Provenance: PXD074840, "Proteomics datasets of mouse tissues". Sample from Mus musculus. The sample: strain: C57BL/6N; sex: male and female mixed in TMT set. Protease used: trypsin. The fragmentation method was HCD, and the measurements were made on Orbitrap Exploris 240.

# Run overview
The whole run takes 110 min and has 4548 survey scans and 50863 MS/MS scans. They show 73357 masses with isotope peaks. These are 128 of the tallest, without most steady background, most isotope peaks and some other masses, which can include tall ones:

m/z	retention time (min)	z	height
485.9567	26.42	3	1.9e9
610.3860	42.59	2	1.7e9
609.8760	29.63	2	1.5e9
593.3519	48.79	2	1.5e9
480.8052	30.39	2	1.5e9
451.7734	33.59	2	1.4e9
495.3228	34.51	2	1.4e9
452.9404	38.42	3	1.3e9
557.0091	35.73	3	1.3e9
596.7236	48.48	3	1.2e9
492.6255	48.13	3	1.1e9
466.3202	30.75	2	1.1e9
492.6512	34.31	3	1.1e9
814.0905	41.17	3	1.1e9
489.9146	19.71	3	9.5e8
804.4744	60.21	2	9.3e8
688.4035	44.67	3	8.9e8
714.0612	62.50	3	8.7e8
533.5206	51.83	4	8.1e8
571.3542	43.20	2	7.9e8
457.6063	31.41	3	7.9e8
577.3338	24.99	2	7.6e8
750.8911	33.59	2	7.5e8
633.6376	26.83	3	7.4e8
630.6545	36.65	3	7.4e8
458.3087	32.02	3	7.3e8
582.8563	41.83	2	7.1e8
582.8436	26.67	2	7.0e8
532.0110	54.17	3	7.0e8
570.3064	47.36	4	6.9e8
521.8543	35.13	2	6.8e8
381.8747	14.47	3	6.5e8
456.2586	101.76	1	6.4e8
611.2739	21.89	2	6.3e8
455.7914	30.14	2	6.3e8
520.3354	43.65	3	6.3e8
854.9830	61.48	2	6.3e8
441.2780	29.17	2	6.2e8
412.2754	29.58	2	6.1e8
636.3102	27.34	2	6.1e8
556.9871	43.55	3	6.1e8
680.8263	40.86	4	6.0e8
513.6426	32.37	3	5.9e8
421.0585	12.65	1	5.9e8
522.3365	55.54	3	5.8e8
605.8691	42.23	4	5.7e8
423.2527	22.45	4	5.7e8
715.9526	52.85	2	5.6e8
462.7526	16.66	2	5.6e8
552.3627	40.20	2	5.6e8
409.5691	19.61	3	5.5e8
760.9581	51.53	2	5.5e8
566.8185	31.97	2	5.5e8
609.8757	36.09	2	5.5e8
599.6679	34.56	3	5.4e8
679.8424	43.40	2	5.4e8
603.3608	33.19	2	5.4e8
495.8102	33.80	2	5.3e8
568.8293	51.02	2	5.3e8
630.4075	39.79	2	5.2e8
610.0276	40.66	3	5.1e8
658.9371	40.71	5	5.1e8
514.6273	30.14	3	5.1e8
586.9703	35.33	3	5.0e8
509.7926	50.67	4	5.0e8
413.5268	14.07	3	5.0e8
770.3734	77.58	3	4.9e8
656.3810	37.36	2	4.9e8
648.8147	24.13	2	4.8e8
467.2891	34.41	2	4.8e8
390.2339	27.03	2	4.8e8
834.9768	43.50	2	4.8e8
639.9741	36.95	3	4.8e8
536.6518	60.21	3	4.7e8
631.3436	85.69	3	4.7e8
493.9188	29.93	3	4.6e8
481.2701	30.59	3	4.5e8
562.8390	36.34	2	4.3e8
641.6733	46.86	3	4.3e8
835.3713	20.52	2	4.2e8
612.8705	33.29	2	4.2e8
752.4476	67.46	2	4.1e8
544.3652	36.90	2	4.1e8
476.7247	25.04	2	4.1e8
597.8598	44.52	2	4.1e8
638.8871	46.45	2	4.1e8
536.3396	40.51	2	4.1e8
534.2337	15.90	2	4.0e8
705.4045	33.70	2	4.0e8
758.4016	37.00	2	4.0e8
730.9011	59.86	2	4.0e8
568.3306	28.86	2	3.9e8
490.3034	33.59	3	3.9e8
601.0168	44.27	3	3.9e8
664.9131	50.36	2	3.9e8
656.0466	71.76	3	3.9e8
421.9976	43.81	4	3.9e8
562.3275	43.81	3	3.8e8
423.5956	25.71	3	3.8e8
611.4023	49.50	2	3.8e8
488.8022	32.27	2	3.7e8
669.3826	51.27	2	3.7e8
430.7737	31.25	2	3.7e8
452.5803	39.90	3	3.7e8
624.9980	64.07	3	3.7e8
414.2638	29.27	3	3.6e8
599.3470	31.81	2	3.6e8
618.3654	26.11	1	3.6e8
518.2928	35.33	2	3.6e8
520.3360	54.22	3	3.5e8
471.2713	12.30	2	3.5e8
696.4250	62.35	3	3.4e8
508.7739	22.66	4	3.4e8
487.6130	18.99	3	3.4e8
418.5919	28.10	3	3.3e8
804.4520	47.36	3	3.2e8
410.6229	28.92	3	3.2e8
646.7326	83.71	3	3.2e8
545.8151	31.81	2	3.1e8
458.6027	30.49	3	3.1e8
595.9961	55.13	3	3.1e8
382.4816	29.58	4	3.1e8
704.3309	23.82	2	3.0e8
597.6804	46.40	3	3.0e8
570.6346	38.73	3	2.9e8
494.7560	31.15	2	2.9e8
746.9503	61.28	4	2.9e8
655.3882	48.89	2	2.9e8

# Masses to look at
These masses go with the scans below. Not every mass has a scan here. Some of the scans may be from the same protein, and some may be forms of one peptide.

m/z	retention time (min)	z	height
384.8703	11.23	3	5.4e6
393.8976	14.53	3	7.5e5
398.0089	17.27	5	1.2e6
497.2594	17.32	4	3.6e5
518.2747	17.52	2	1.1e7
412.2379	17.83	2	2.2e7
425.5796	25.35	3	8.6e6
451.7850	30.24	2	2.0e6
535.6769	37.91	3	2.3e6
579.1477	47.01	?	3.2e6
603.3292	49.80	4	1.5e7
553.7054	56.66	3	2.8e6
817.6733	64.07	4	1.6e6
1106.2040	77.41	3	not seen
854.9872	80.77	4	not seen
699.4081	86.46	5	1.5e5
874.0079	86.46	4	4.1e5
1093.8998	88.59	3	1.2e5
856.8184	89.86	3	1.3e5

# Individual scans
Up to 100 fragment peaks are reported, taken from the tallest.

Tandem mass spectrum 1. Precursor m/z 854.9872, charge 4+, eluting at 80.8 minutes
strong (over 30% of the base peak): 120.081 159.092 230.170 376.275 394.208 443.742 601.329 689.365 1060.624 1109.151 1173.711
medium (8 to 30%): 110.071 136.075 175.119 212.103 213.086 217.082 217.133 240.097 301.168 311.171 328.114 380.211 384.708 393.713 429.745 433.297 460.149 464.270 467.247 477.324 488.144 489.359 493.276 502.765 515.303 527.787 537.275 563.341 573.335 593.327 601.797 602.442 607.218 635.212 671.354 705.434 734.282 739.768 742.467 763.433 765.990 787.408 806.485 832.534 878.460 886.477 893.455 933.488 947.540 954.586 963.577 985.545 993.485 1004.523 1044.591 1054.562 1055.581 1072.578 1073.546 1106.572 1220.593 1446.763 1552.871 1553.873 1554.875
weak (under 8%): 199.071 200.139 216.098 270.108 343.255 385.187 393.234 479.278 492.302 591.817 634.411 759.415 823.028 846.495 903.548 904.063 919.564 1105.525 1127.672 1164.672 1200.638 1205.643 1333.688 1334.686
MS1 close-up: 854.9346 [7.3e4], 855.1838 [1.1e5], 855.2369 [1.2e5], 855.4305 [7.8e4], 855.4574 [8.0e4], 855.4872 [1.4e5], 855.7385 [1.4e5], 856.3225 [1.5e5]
Proposed peptide: (tmt)-YAHWVVSQPPDTYLK(tmt)PLMTELLK(tmt) (99%)
Protein: Transportin-1 (Tnpo1, Q8BFY9)
Assigned peaks: 601.329 b3, 394.208 b4^2+, 159.092 W immonium, 230.170 whole tag, 376.275 y1, 1109.151 y15^2+, 443.742 b5^2+, 1173.711 y8, 689.365 b10-NH3^2+, 1060.624 y14^2+, 739.768 y15^3+, 787.408 b4, 493.276 b6^2+, 527.787 b7-H2O^2+, 110.071 H immonium, 489.359 y2, 602.442 y3, 136.075 Y immonium, 464.270 b2, 886.477 b5, 954.586 y12^2+, 765.990 y9^2+, 217.082 int(DT), 301.168 b3^2+, 947.540 int(PDTYLK(tmt)), 963.577 y6, 985.545 b6, 832.534 y5, 1054.562 b7-H2O, 213.086 int(PD), 1072.578 b7, 573.335 a3, 634.411 int(YLK(tmt)), 199.071 int(DT-H2O), 759.415 a4, 393.234 b1, 1200.638 b8, 1164.672 y16-NH3^2+, 216.098 int(SQ), 591.817 b8-H2O^2+, 904.063 y11^2+
Likely co-fragmented peptide: (tmt)-IWC(cam)FGPDGTGPNILTDITK(tmt), charge 3, m/z 855.13; its peaks: 477.324 y2, 705.434 y4, 806.485 y5, 893.455 b5, 919.564 y6

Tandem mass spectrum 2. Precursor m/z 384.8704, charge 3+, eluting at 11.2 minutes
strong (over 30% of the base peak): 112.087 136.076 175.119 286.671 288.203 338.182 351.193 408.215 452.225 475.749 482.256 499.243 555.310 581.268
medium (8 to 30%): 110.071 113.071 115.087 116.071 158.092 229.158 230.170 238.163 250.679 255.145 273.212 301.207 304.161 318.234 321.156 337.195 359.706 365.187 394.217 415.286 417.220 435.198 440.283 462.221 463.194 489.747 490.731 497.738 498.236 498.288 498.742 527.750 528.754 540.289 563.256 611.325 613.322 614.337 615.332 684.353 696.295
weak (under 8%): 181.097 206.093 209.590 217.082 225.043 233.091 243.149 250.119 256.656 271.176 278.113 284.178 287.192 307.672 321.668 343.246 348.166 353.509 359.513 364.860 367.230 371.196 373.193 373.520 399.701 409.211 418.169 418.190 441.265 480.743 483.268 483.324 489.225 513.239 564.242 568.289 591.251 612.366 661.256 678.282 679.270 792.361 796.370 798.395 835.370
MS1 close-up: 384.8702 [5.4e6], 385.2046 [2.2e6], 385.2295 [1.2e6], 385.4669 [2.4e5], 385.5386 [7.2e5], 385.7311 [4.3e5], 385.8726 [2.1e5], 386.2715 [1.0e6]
Proposed peptide: (tmt)-ARDENYR (99%)
Protein: Vitamin K epoxide reductase complex subunit 1 (Vkorc1, Q9CRC0)
Assigned peaks: 175.119 y1, 136.076 Y immonium, 408.215 b5^2+, 452.225 y3, 555.310 b3-NH3, 286.671 b3^2+, 338.182 y2, 581.268 y4, 351.193 b4^2+, 112.087 R-NH3 immonium, 696.295 y5, 230.170 whole tag, 158.092 y1-NH3, 301.207 b1, 435.198 y3-NH3, 321.156 y2-NH3, 229.158 b2^2+, 684.353 b4-NH3, 563.256 y4-H2O, 440.283 b2-NH3, 489.747 b6^2+, 273.212 a1, 835.370 y6-NH3, 564.242 y4-NH3, 678.282 y5-H2O, 679.270 y5-NH3, 418.190 y6-NH3^2+, 250.119 int(NY-CO), 399.701 b5-NH3^2+, 798.395 b5-NH3, 278.113 int(NY), 480.743 b6-H2O^2+

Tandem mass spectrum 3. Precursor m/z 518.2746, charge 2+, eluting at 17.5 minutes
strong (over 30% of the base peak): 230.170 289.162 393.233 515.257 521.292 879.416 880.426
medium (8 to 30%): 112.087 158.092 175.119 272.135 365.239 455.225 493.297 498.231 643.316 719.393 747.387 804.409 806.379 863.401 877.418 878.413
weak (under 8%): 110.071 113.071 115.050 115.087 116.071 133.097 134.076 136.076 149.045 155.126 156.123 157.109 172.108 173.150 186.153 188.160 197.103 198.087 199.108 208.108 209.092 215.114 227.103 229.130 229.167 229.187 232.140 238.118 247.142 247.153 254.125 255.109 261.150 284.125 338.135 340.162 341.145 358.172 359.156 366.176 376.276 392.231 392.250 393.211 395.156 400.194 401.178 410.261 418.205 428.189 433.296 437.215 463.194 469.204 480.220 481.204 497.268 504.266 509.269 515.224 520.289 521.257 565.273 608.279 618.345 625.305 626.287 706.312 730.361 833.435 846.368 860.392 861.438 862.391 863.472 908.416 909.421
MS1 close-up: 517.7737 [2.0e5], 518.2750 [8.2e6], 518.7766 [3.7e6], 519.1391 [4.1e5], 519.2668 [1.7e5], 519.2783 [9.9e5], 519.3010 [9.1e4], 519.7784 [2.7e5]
Proposed peptide: (tmt)-YQPEGGR (99%)
Protein: Myelin protein P0 (Mpz, A0A5F8MPM4)
Assigned peaks: 521.292 b2, 289.162 y3, 230.170 whole tag, 515.257 y5, 393.233 b1, 175.119 y1, 747.387 b4, 158.092 y1-NH3, 498.231 y5-NH3, 643.316 y6, 365.239 a1, 112.087 R-NH3 immonium, 493.297 a2, 272.135 y3-NH3, 719.393 a4, 804.409 b5, 861.438 b6, 626.287 y6-NH3, 215.114 y2-NH3, 227.103 int(PE), 625.305 y6-H2O, 199.108 int(PE-CO), 284.125 int(PEG), 509.269 prec-H2O^2+, 833.435 a6, 136.076 Y immonium, 418.205 y4, 232.140 y2, 341.145 int(PEGG), 209.092 int(PE-H2O), 618.345 b3, 504.266 b2-NH3, 157.109 y1-H2O, 401.178 y4-NH3, 400.194 y4-H2O, 730.361 b4-NH3, 115.050 int(GG)

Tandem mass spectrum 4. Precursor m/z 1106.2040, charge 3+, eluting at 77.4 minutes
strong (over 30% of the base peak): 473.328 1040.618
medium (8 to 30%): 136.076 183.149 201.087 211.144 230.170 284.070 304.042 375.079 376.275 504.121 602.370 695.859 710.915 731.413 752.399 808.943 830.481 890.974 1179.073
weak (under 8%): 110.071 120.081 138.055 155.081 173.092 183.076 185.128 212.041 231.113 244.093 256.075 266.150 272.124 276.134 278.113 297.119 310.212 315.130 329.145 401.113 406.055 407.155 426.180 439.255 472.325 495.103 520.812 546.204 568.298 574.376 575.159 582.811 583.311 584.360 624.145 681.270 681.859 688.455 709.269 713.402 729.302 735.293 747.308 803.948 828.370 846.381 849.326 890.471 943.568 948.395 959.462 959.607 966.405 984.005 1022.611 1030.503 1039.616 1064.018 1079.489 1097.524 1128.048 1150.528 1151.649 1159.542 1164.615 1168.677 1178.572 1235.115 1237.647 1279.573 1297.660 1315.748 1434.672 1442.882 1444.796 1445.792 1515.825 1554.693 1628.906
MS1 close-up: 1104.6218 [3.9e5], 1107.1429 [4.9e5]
Proposed peptide: unassigned

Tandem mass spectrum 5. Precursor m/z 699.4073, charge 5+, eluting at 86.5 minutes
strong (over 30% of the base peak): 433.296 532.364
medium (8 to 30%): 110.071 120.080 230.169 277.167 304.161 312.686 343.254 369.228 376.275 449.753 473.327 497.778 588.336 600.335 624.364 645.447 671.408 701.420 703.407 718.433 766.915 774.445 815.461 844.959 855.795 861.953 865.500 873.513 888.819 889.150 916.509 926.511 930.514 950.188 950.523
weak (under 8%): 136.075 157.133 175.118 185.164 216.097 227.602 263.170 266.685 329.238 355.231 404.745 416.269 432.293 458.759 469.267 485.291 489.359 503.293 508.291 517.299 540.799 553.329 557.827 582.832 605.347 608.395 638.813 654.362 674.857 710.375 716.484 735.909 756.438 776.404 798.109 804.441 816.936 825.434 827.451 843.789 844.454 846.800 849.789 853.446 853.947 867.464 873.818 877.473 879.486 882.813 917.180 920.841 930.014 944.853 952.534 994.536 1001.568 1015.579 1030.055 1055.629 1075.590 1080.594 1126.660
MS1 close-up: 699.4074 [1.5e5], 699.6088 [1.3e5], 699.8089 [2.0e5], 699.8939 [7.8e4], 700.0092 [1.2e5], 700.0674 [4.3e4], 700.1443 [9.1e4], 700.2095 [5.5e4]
Proposed peptide: (tmt)-VMGALNTVVENLHDPDK(tmt)VSSVLALVGK(tmt) (99%)
Protein: Cytoglobin (Cygb, Q9CX80)
Assigned peaks: 433.296 y2, 532.364 y3, 950.523 b23^3+ M+1, 889.150 b21^3+ M+1, 588.336 b4, 701.420 b5, 926.511 b22^3+, 376.275 y1, 861.953 b14^2+, 230.169 whole tag, 950.188 b23^3+, 855.795 b20^3+, 110.071 H immonium, 888.819 b21^3+, 645.447 y4, 815.461 b6, 916.509 b7, 716.484 y5, 1015.579 b8, 853.947 b14-NH3^2+ M+1, 266.685 y3^2+, 804.441 b13^2+, 517.299 b3, 756.438 int(PDK(tmt)VS), 853.446 b14-NH3^2+, 329.238 b1, 416.269 y2-NH3

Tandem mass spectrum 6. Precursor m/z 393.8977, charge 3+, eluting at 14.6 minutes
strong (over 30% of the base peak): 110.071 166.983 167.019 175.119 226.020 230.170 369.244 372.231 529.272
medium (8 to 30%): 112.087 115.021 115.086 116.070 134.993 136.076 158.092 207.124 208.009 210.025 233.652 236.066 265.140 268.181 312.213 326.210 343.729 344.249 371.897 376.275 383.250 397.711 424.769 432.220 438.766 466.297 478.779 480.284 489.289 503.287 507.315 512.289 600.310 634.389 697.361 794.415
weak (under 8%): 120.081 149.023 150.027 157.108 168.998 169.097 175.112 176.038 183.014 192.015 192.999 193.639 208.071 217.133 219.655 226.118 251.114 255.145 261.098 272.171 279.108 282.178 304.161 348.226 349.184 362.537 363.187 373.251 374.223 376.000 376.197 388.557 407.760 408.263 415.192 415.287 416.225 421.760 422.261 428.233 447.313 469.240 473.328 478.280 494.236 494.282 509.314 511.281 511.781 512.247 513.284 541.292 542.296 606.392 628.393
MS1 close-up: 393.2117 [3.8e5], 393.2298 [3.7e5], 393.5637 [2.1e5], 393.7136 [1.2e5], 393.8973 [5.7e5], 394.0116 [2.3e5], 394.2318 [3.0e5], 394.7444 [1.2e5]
Proposed peptide: (tmt)-RPPAPQER (99%)
Protein: Coiled-coil and C2 domain-containing protein 1B (Cc2d1b, Q8BRN9)
Assigned peaks: 529.272 y4, 175.119 y1, 230.170 whole tag, 233.652 b2-NH3^2+, 794.415 y7, 112.087 R-NH3 immonium, 438.766 b6^2+, 600.310 y5, 697.361 y6, 634.389 b4-NH3, 265.140 y4^2+, 503.287 b7^2+, 466.297 b2-NH3, 432.220 y3, 326.210 b4^2+, 158.092 y1-NH3, 397.711 y7^2+, 193.639 b1^2+, 157.108 y1-H2O, 349.184 y6^2+, 282.178 b3-NH3^2+, 512.247 y4-NH3, 304.161 y2, 494.282 b7-H2O^2+, 415.192 y3-NH3

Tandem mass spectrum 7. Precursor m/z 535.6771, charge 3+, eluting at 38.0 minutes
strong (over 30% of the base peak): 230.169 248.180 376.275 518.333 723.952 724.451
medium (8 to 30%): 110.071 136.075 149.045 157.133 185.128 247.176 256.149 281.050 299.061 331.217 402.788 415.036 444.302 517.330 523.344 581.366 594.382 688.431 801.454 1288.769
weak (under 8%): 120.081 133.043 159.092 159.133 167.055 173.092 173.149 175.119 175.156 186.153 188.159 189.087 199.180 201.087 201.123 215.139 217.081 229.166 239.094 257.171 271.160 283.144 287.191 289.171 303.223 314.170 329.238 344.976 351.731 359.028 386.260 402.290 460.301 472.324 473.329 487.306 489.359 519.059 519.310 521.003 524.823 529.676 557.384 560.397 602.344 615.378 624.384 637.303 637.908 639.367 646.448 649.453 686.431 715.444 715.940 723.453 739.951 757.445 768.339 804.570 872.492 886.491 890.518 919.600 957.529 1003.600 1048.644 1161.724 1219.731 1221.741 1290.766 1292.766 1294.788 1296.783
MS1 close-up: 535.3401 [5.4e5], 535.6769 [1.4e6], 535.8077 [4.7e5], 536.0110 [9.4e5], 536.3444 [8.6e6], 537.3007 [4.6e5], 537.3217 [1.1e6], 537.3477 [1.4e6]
Proposed peptide: (tmt)-TIIEDAK(tmt)K(tmt) (99%)
Protein: MICOS complex subunit Mic60 (Immt, Q8CAQ8)
Assigned peaks: 230.169 whole tag, 376.275 y1, 402.788 y3^2+, 801.454 b5, 581.366 y6^2+, 331.217 b1, 444.302 b2, 637.908 y7^2+, 557.384 b3, 460.301 y4^2+, 686.431 b4, 1048.644 y5, 524.823 y5^2+, 529.676 prec-H2O^3+, 919.600 y4, 804.570 y3, 615.378 b7^2+, 872.492 b6, 303.223 a1, 1161.724 y6

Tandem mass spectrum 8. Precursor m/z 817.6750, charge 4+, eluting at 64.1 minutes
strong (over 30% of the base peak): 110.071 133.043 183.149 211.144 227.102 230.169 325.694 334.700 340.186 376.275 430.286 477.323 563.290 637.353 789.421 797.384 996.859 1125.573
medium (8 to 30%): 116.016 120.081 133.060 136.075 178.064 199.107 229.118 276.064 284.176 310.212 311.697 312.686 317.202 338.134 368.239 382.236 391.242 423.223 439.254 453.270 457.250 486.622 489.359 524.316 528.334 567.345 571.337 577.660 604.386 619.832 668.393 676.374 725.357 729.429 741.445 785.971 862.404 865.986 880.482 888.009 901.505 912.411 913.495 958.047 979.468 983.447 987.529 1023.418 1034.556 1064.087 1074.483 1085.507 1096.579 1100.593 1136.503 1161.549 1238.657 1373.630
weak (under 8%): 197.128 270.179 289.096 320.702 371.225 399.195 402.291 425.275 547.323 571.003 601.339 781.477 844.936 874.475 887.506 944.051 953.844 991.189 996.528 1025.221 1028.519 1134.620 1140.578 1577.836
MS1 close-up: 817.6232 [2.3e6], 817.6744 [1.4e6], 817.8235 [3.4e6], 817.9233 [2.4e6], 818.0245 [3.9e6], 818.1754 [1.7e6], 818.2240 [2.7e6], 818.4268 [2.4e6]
Proposed peptide: unassigned
Seems to contain ions of: (tmt)-SLHTLFGDK(tmt)LC(cam)AIPNLRENYGELADC(cam)C(cam)TK(tmt), charge 5, m/z 817.43; its peaks: 376.275 y1, 430.286 b2, 477.323 y2, 567.345 b3, 637.353 y3, 668.393 b4, 781.477 b5, 797.384 y4, 912.411 y5, 983.447 y6, 1100.593 b8

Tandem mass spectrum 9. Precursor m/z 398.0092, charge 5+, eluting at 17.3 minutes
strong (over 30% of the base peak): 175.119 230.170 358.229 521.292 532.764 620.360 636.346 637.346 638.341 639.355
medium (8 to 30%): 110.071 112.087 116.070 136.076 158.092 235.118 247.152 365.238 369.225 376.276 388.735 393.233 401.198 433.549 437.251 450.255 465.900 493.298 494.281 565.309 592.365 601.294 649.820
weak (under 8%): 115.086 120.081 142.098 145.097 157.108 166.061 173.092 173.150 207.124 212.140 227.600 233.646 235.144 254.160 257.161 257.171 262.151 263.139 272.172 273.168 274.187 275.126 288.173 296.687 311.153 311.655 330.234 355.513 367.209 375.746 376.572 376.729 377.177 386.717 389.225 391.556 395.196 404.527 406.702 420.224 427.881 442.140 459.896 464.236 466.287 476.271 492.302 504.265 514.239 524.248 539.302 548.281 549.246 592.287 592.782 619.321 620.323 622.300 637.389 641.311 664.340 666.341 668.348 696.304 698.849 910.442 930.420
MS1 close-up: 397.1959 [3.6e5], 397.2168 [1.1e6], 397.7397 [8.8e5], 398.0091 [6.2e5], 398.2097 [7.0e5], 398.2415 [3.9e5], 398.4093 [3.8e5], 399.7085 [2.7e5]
Proposed peptide: (tmt)-YTPPPHHSGREEPRP (99%)
Protein: NADH dehydrogenase [ubiquinone] iron-sulfur protein 5 (Ndufs5, Q99LY9)
Assigned peaks: 230.170 whole tag, 532.764 y9^2+, 110.071 H immonium, 393.233 b1, 136.076 Y immonium, 649.820 y11^2+, 433.549 y11^3+, 494.281 b2, 369.225 y3, 465.900 y12^3+, 401.198 y10^3+, 601.294 y10^2+, 116.070 y1, 112.087 R-NH3 immonium, 365.238 a1, 464.236 y8^2+, 524.248 y9-NH3^2+, 272.172 y2, 476.271 b2-H2O, 592.782 y10-NH3^2+, 641.311 y11-NH3^2+, 592.287 y10-H2O^2+, 466.287 a2, 254.160 y2-H2O, 910.442 y8-NH3, 355.513 y9^3+

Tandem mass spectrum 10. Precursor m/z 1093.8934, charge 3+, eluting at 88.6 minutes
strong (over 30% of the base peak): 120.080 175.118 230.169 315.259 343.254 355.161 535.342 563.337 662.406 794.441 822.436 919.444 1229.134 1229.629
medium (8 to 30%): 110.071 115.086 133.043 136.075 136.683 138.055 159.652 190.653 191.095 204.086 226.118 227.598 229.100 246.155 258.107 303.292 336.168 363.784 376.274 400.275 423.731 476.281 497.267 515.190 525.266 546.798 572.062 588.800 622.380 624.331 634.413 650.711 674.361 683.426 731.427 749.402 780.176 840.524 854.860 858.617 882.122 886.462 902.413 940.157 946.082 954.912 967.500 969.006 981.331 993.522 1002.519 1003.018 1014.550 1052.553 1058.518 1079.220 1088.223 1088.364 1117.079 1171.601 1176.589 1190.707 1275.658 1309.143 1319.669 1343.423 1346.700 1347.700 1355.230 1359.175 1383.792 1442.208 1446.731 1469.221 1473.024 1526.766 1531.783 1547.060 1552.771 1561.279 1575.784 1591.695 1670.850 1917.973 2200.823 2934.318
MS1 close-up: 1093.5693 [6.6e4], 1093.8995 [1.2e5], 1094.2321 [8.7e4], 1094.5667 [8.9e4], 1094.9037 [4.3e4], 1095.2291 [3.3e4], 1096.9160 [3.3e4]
Proposed peptide: (tmt)-LGYVC(cam)PQEVAPMLQ(deam)QFIRPWC(cam)TSLR (70%); or (tmt)-LGYVC(cam)PQEVAPMLQQ(deam)FIRPWC(cam)TSLR (25%)
The peaks do not settle the modification site.
Protein: Transportin-1 (Tnpo1, Q8BFY9) (or a close relative)
Assigned peaks for the first candidate: 230.169 whole tag, 1229.629 b19^2+, 822.436 b5, 563.337 b3, 662.406 b4, 175.118 y1, 919.444 y7, 535.342 a3, 794.441 a5, 355.161 int(PQE), 343.254 b1, 120.080 F immonium, 315.259 a1, 1176.589 b8, 967.500 y15^2+, 1469.221 y24^2+, 400.275 b2, 1003.018 y16^2+, 226.118 int(PQ), 1088.223 prec-NH3^3+, 229.100 int(PM), 634.413 a4, 1275.658 b9, 1575.784 y12-NH3, 1058.518 y8-NH3, 133.043 C(cam) immonium, 1052.553 y17^2+, 1117.079 y18^2+, 1446.731 y11-NH3, 1347.700 b10 M+1, 136.075 Y immonium, 1670.850 b13-NH3, 1346.700 b10, 476.281 y4, 1359.175 y22^2+, 1171.601 y9-NH3, 515.190 int(C(cam)PQE), 525.266 int(PQEVA), 902.413 y7-NH3, 258.107 int(QE)

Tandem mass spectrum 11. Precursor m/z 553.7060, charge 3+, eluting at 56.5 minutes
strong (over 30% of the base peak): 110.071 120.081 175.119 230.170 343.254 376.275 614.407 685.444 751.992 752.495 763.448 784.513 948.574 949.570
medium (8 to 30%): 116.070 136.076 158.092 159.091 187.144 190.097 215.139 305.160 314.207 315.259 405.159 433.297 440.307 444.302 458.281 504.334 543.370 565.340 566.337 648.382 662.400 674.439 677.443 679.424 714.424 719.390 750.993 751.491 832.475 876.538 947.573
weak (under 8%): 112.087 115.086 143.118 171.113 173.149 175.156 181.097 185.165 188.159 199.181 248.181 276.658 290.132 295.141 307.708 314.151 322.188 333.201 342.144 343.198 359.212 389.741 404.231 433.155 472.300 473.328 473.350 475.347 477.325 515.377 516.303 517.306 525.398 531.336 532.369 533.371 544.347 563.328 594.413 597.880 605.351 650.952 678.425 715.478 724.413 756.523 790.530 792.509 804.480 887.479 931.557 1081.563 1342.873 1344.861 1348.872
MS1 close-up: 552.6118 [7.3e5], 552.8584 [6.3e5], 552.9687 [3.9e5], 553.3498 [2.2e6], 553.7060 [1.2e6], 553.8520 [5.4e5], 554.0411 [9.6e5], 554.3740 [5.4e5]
Proposed peptide: (tmt)-ELLEIVK(tmt)K(tmt) (55%)
Protein: S-adenosylmethionine synthase isoform type-2 (Mat2a, Q3THS6), if the peptide is right
Assigned peaks: 230.170 whole tag, 376.275 y1, 444.302 a2, 714.424 b4, 650.952 y7^2+, 359.212 b1, 472.300 b2, 473.350 y4^2+, 594.413 y6^2+
Likely co-fragmented peptide: (tmt)-LDFNLVR, charge 2, m/z 553.33; its peaks: 175.119 y1, 458.281 b2, 605.351 b3, 648.382 y5, 719.390 b4, 832.475 b5

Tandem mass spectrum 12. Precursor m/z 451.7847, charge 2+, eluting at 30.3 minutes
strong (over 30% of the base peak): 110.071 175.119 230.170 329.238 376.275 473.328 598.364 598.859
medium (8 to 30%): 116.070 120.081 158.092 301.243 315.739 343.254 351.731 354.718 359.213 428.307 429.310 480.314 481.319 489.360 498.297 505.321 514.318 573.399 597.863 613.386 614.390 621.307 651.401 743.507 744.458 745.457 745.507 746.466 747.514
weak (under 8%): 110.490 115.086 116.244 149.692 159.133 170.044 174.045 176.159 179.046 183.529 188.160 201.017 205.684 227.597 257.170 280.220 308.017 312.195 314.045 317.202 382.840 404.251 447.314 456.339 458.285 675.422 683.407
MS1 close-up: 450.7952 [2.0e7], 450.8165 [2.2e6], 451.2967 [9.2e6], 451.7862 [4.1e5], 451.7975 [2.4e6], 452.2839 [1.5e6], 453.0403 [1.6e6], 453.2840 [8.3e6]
Proposed peptide: no confident match

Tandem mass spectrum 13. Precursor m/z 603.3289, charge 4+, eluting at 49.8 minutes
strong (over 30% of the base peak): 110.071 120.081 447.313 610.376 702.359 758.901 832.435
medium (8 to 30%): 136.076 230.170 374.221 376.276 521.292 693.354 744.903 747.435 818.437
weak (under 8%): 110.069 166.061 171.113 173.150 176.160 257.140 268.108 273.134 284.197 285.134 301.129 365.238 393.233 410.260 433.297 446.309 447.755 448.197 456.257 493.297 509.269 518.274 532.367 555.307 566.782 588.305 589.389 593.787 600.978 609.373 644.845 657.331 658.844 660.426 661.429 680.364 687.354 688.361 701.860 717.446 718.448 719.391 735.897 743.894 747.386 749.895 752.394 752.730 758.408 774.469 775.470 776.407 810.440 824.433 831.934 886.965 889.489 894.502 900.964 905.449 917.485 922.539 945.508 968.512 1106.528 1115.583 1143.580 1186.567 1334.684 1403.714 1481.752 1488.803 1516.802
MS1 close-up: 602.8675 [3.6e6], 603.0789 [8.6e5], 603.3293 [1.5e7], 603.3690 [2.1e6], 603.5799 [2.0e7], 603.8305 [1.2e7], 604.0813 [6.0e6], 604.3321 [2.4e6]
Relative to scan 3, the neutral mass is about 1374.75 Da heavier. Shared peaks include scan 3's b1, b2 and b4.
Proposed peptide: (tmt)-YQPEGGRDAISIFHYAK(tmt) (99%)
Protein: Myelin protein P0 (Mpz, A0A5F8MPM4)
Assigned peaks: 110.071 H immonium, 610.376 y3, 447.313 y2, 702.359 b11^2+, 120.081 F immonium, 832.435 b13^2+, 758.901 b12^2+, 376.276 y1, 693.354 b11-H2O^2+, 521.292 b2, 230.170 whole tag, 747.435 y4, 374.221 y4^2+, 136.076 Y immonium, 658.844 b10^2+, 749.895 b12-H2O^2+, 566.782 b8^2+, 393.233 b1, 273.134 int(HY-CO), 285.134 int(FH), 301.129 int(HY), 747.386 b4, 257.140 int(FH-CO), 1403.714 b11, 894.502 y5, 900.964 b14^2+, 365.238 a1, 600.978 b14^3+, 945.508 y15^2+, 493.297 a2, 593.787 b9-NH3^2+, 1186.567 b9-NH3, 1516.802 b12, 1488.803 a12, 509.269 b7^2+, 555.307 y13^3+, 447.755 y5^2+, 719.391 a4, 448.197 int(FHY), 456.257 int(RDAI)

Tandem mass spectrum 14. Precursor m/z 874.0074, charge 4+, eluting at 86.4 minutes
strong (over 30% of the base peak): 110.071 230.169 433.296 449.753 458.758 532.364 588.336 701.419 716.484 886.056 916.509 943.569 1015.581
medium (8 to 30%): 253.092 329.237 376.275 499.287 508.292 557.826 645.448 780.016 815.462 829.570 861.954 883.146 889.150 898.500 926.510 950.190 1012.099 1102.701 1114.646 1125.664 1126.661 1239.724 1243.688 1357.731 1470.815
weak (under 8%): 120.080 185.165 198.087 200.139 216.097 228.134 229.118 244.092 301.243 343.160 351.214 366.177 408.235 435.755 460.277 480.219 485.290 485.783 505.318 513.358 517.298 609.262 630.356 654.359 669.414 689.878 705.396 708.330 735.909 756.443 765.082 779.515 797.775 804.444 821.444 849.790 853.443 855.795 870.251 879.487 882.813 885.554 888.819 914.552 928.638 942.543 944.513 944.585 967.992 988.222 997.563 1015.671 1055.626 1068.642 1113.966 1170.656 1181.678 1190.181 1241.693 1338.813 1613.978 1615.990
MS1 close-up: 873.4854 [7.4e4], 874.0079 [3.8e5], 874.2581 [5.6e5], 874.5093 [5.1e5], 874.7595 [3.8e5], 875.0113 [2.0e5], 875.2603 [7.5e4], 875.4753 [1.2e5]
The same neutral mass as scan 5, in a different charge state and at about the same time. The peaks in common include that scan's b21^3+, b22^3+, b23^3+, y1, y2, y3, y4 and y5.
Proposed peptide: (tmt)-VMGALNTVVENLHDPDK(tmt)VSSVLALVGK(tmt) (99%)
Protein: Cytoglobin (Cygb, Q9CX80)
Assigned peaks: 886.056 y13^2+, 433.296 y2, 532.364 y3, 716.484 y5, 916.509 b7, 701.419 b5, 110.071 H immonium, 943.569 y14^2+, 588.336 b4, 1015.581 b8, 230.169 whole tag, 645.448 y4, 499.287 b3-H2O, 829.570 y6, 815.462 b6, 861.954 b14^2+, 1012.099 y15^2+, 376.275 y1, 780.016 y11^2+, 926.510 b22^3+, 898.500 b7-H2O, 950.190 b23^3+, 889.150 b21^3+ M+1, 1114.646 b9, 253.092 int(HD), 1357.731 b11, 1243.688 b10, 1102.701 y9, 1239.724 y19^2+, 329.237 b1, 1470.815 b12, 1125.664 y17^2+, 888.819 b21^3+, 1190.181 y18^2+, 855.795 b20^3+, 198.087 int(NT-H2O), 928.638 y7, 669.414 int(PDK(tmt)V), 301.243 a1, 460.277 b2, 1015.671 y8, 997.563 b8-H2O, 967.992 b16^2+, 1068.642 y16^2+, 517.298 b3, 804.444 b13^2+, 229.118 int(VE), 366.177 int(LHD), 244.092 int(EN), 343.160 int(VEN), 480.219 int(NLHD), 1181.678 y18-NH3^2+, 228.134 int(LN), 853.443 b14-NH3^2+, 216.097 int(NT), 797.775 b18^3+, 200.139 int(LN-CO), 756.443 int(PDK(tmt)VS)

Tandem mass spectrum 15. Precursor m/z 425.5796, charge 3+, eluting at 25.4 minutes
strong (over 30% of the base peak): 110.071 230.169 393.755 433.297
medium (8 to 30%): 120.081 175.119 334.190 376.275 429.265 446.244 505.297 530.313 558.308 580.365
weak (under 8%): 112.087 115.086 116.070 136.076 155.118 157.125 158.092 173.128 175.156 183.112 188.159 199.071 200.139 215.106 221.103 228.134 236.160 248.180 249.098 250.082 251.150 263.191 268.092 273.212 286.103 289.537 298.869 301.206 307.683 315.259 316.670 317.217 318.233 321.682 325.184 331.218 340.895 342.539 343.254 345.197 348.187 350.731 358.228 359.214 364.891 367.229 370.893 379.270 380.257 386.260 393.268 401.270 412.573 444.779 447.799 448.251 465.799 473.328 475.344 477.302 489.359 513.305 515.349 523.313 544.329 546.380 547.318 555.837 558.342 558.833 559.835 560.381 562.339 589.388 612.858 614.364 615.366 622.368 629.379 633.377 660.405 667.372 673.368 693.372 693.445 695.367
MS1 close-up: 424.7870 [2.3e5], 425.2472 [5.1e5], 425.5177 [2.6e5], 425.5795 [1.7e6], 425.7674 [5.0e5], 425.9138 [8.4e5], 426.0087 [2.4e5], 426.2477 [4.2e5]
Proposed peptide: (tmt)-AGFHAEGK(tmt) (99%)
Protein: Leucine-rich repeat-containing protein 40 (Lrrc40, Q9CRC8)
Assigned peaks: 110.071 H immonium, 433.297 y2, 230.169 whole tag, 376.275 y1, 505.297 b3, 120.081 F immonium, 477.302 a3, 562.339 y3, 633.377 y4, 358.228 b2, 301.206 b1, 321.682 b4^2+, 544.329 y3-H2O, 615.366 y4-H2O, 273.212 a1

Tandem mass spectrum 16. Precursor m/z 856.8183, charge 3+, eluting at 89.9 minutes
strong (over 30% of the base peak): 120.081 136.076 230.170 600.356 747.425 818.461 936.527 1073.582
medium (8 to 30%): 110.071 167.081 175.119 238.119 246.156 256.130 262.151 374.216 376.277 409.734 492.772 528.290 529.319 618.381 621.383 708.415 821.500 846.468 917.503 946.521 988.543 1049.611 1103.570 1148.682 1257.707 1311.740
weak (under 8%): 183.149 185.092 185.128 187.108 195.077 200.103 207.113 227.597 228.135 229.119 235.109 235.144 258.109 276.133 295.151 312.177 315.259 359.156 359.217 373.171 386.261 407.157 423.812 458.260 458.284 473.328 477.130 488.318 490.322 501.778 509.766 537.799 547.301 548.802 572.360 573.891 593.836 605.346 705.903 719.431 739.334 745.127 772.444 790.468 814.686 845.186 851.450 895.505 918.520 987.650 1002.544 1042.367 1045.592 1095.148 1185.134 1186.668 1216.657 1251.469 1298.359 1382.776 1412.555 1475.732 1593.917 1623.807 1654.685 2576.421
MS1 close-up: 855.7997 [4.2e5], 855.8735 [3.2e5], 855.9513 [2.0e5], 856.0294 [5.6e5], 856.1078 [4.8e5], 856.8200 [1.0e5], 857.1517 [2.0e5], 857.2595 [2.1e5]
Proposed peptide: (tmt)-IFQEAPSALAYVLDISPVLHR (99%)
Protein: Membrane progestin receptor alpha (Paqr7, Q80ZE4)
Assigned peaks: 818.461 b5, 747.425 b4, 120.081 F immonium, 230.170 whole tag, 136.076 Y immonium, 1073.582 b8, 936.527 y8, 1049.611 y9, 821.500 y7, 238.119 int(APS-H2O), 175.119 y1, 1148.682 y10, 708.415 y6, 621.383 y5, 110.071 H immonium, 1311.740 y11, 167.081 int(PS-H2O), 1257.707 b10, 256.130 int(APS), 618.381 b3, 1382.776 y12, 719.431 a4, 1186.668 b9, 790.468 a5, 312.177 y2, 185.092 int(PS), 295.151 y2-NH3, 490.322 b2, 315.259 a1, 1002.544 b7, 918.520 y8-H2O, 235.109 int(AY), 207.113 int(AY-CO), 1045.592 a8, 185.128 int(AL), 229.119 int(LD), 276.133 int(FQ), 258.109 int(QE)

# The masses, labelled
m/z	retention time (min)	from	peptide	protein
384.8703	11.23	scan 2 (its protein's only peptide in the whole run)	(tmt)-ARDENYR	Vkorc1 (rests on one peptide)
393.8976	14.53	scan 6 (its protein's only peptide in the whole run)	(tmt)-RPPAPQER	Cc2d1b (rests on one peptide)
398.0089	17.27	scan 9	(tmt)-YTPPPHHSGREEPRP	Ndufs5
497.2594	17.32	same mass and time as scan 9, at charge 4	(tmt)-YTPPPHHSGREEPRP	Ndufs5
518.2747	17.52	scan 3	(tmt)-YQPEGGR	Mpz
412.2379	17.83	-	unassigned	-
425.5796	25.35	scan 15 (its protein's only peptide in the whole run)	(tmt)-AGFHAEGK(tmt)	Lrrc40 (rests on one peptide)
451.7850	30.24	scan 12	unassigned	-
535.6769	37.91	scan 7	(tmt)-TIIEDAK(tmt)K(tmt)	Immt
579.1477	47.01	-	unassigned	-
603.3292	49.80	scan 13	(tmt)-YQPEGGRDAISIFHYAK(tmt)	Mpz
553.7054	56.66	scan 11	(tmt)-ELLEIVK(tmt)K(tmt) (uncertain)	Mat2a, if the peptide is right
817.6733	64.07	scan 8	unassigned	-
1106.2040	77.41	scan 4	unassigned	-
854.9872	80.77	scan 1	(tmt)-YAHWVVSQPPDTYLK(tmt)PLMTELLK(tmt)	Tnpo1
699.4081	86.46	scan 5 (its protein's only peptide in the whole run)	(tmt)-VMGALNTVVENLHDPDK(tmt)VSSVLALVGK(tmt)	Cygb (rests on one peptide)
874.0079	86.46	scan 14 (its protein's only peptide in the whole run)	(tmt)-VMGALNTVVENLHDPDK(tmt)VSSVLALVGK(tmt)	Cygb (rests on one peptide)
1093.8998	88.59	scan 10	(tmt)-LGYVC(cam)PQEVAPMLQ(deam)QFIRPWC(cam)TSLR (site uncertain)	Tnpo1 (or a close relative)
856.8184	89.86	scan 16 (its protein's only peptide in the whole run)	(tmt)-IFQEAPSALAYVLDISPVLHR	Paqr7 (rests on one peptide)

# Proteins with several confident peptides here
- Scans 1 and 10: 2 peptides of Transportin-1 (Tnpo1, Q8BFY9). These scans cover residues 473-495 and 786-810 of its 898 residues. 1 of the peptides could also come from a close relative.
- Scans 3 and 13: 2 peptides of Myelin protein P0 (Mpz, A0A5F8MPM4). These scans cover residues 68-84 of its 312 residues.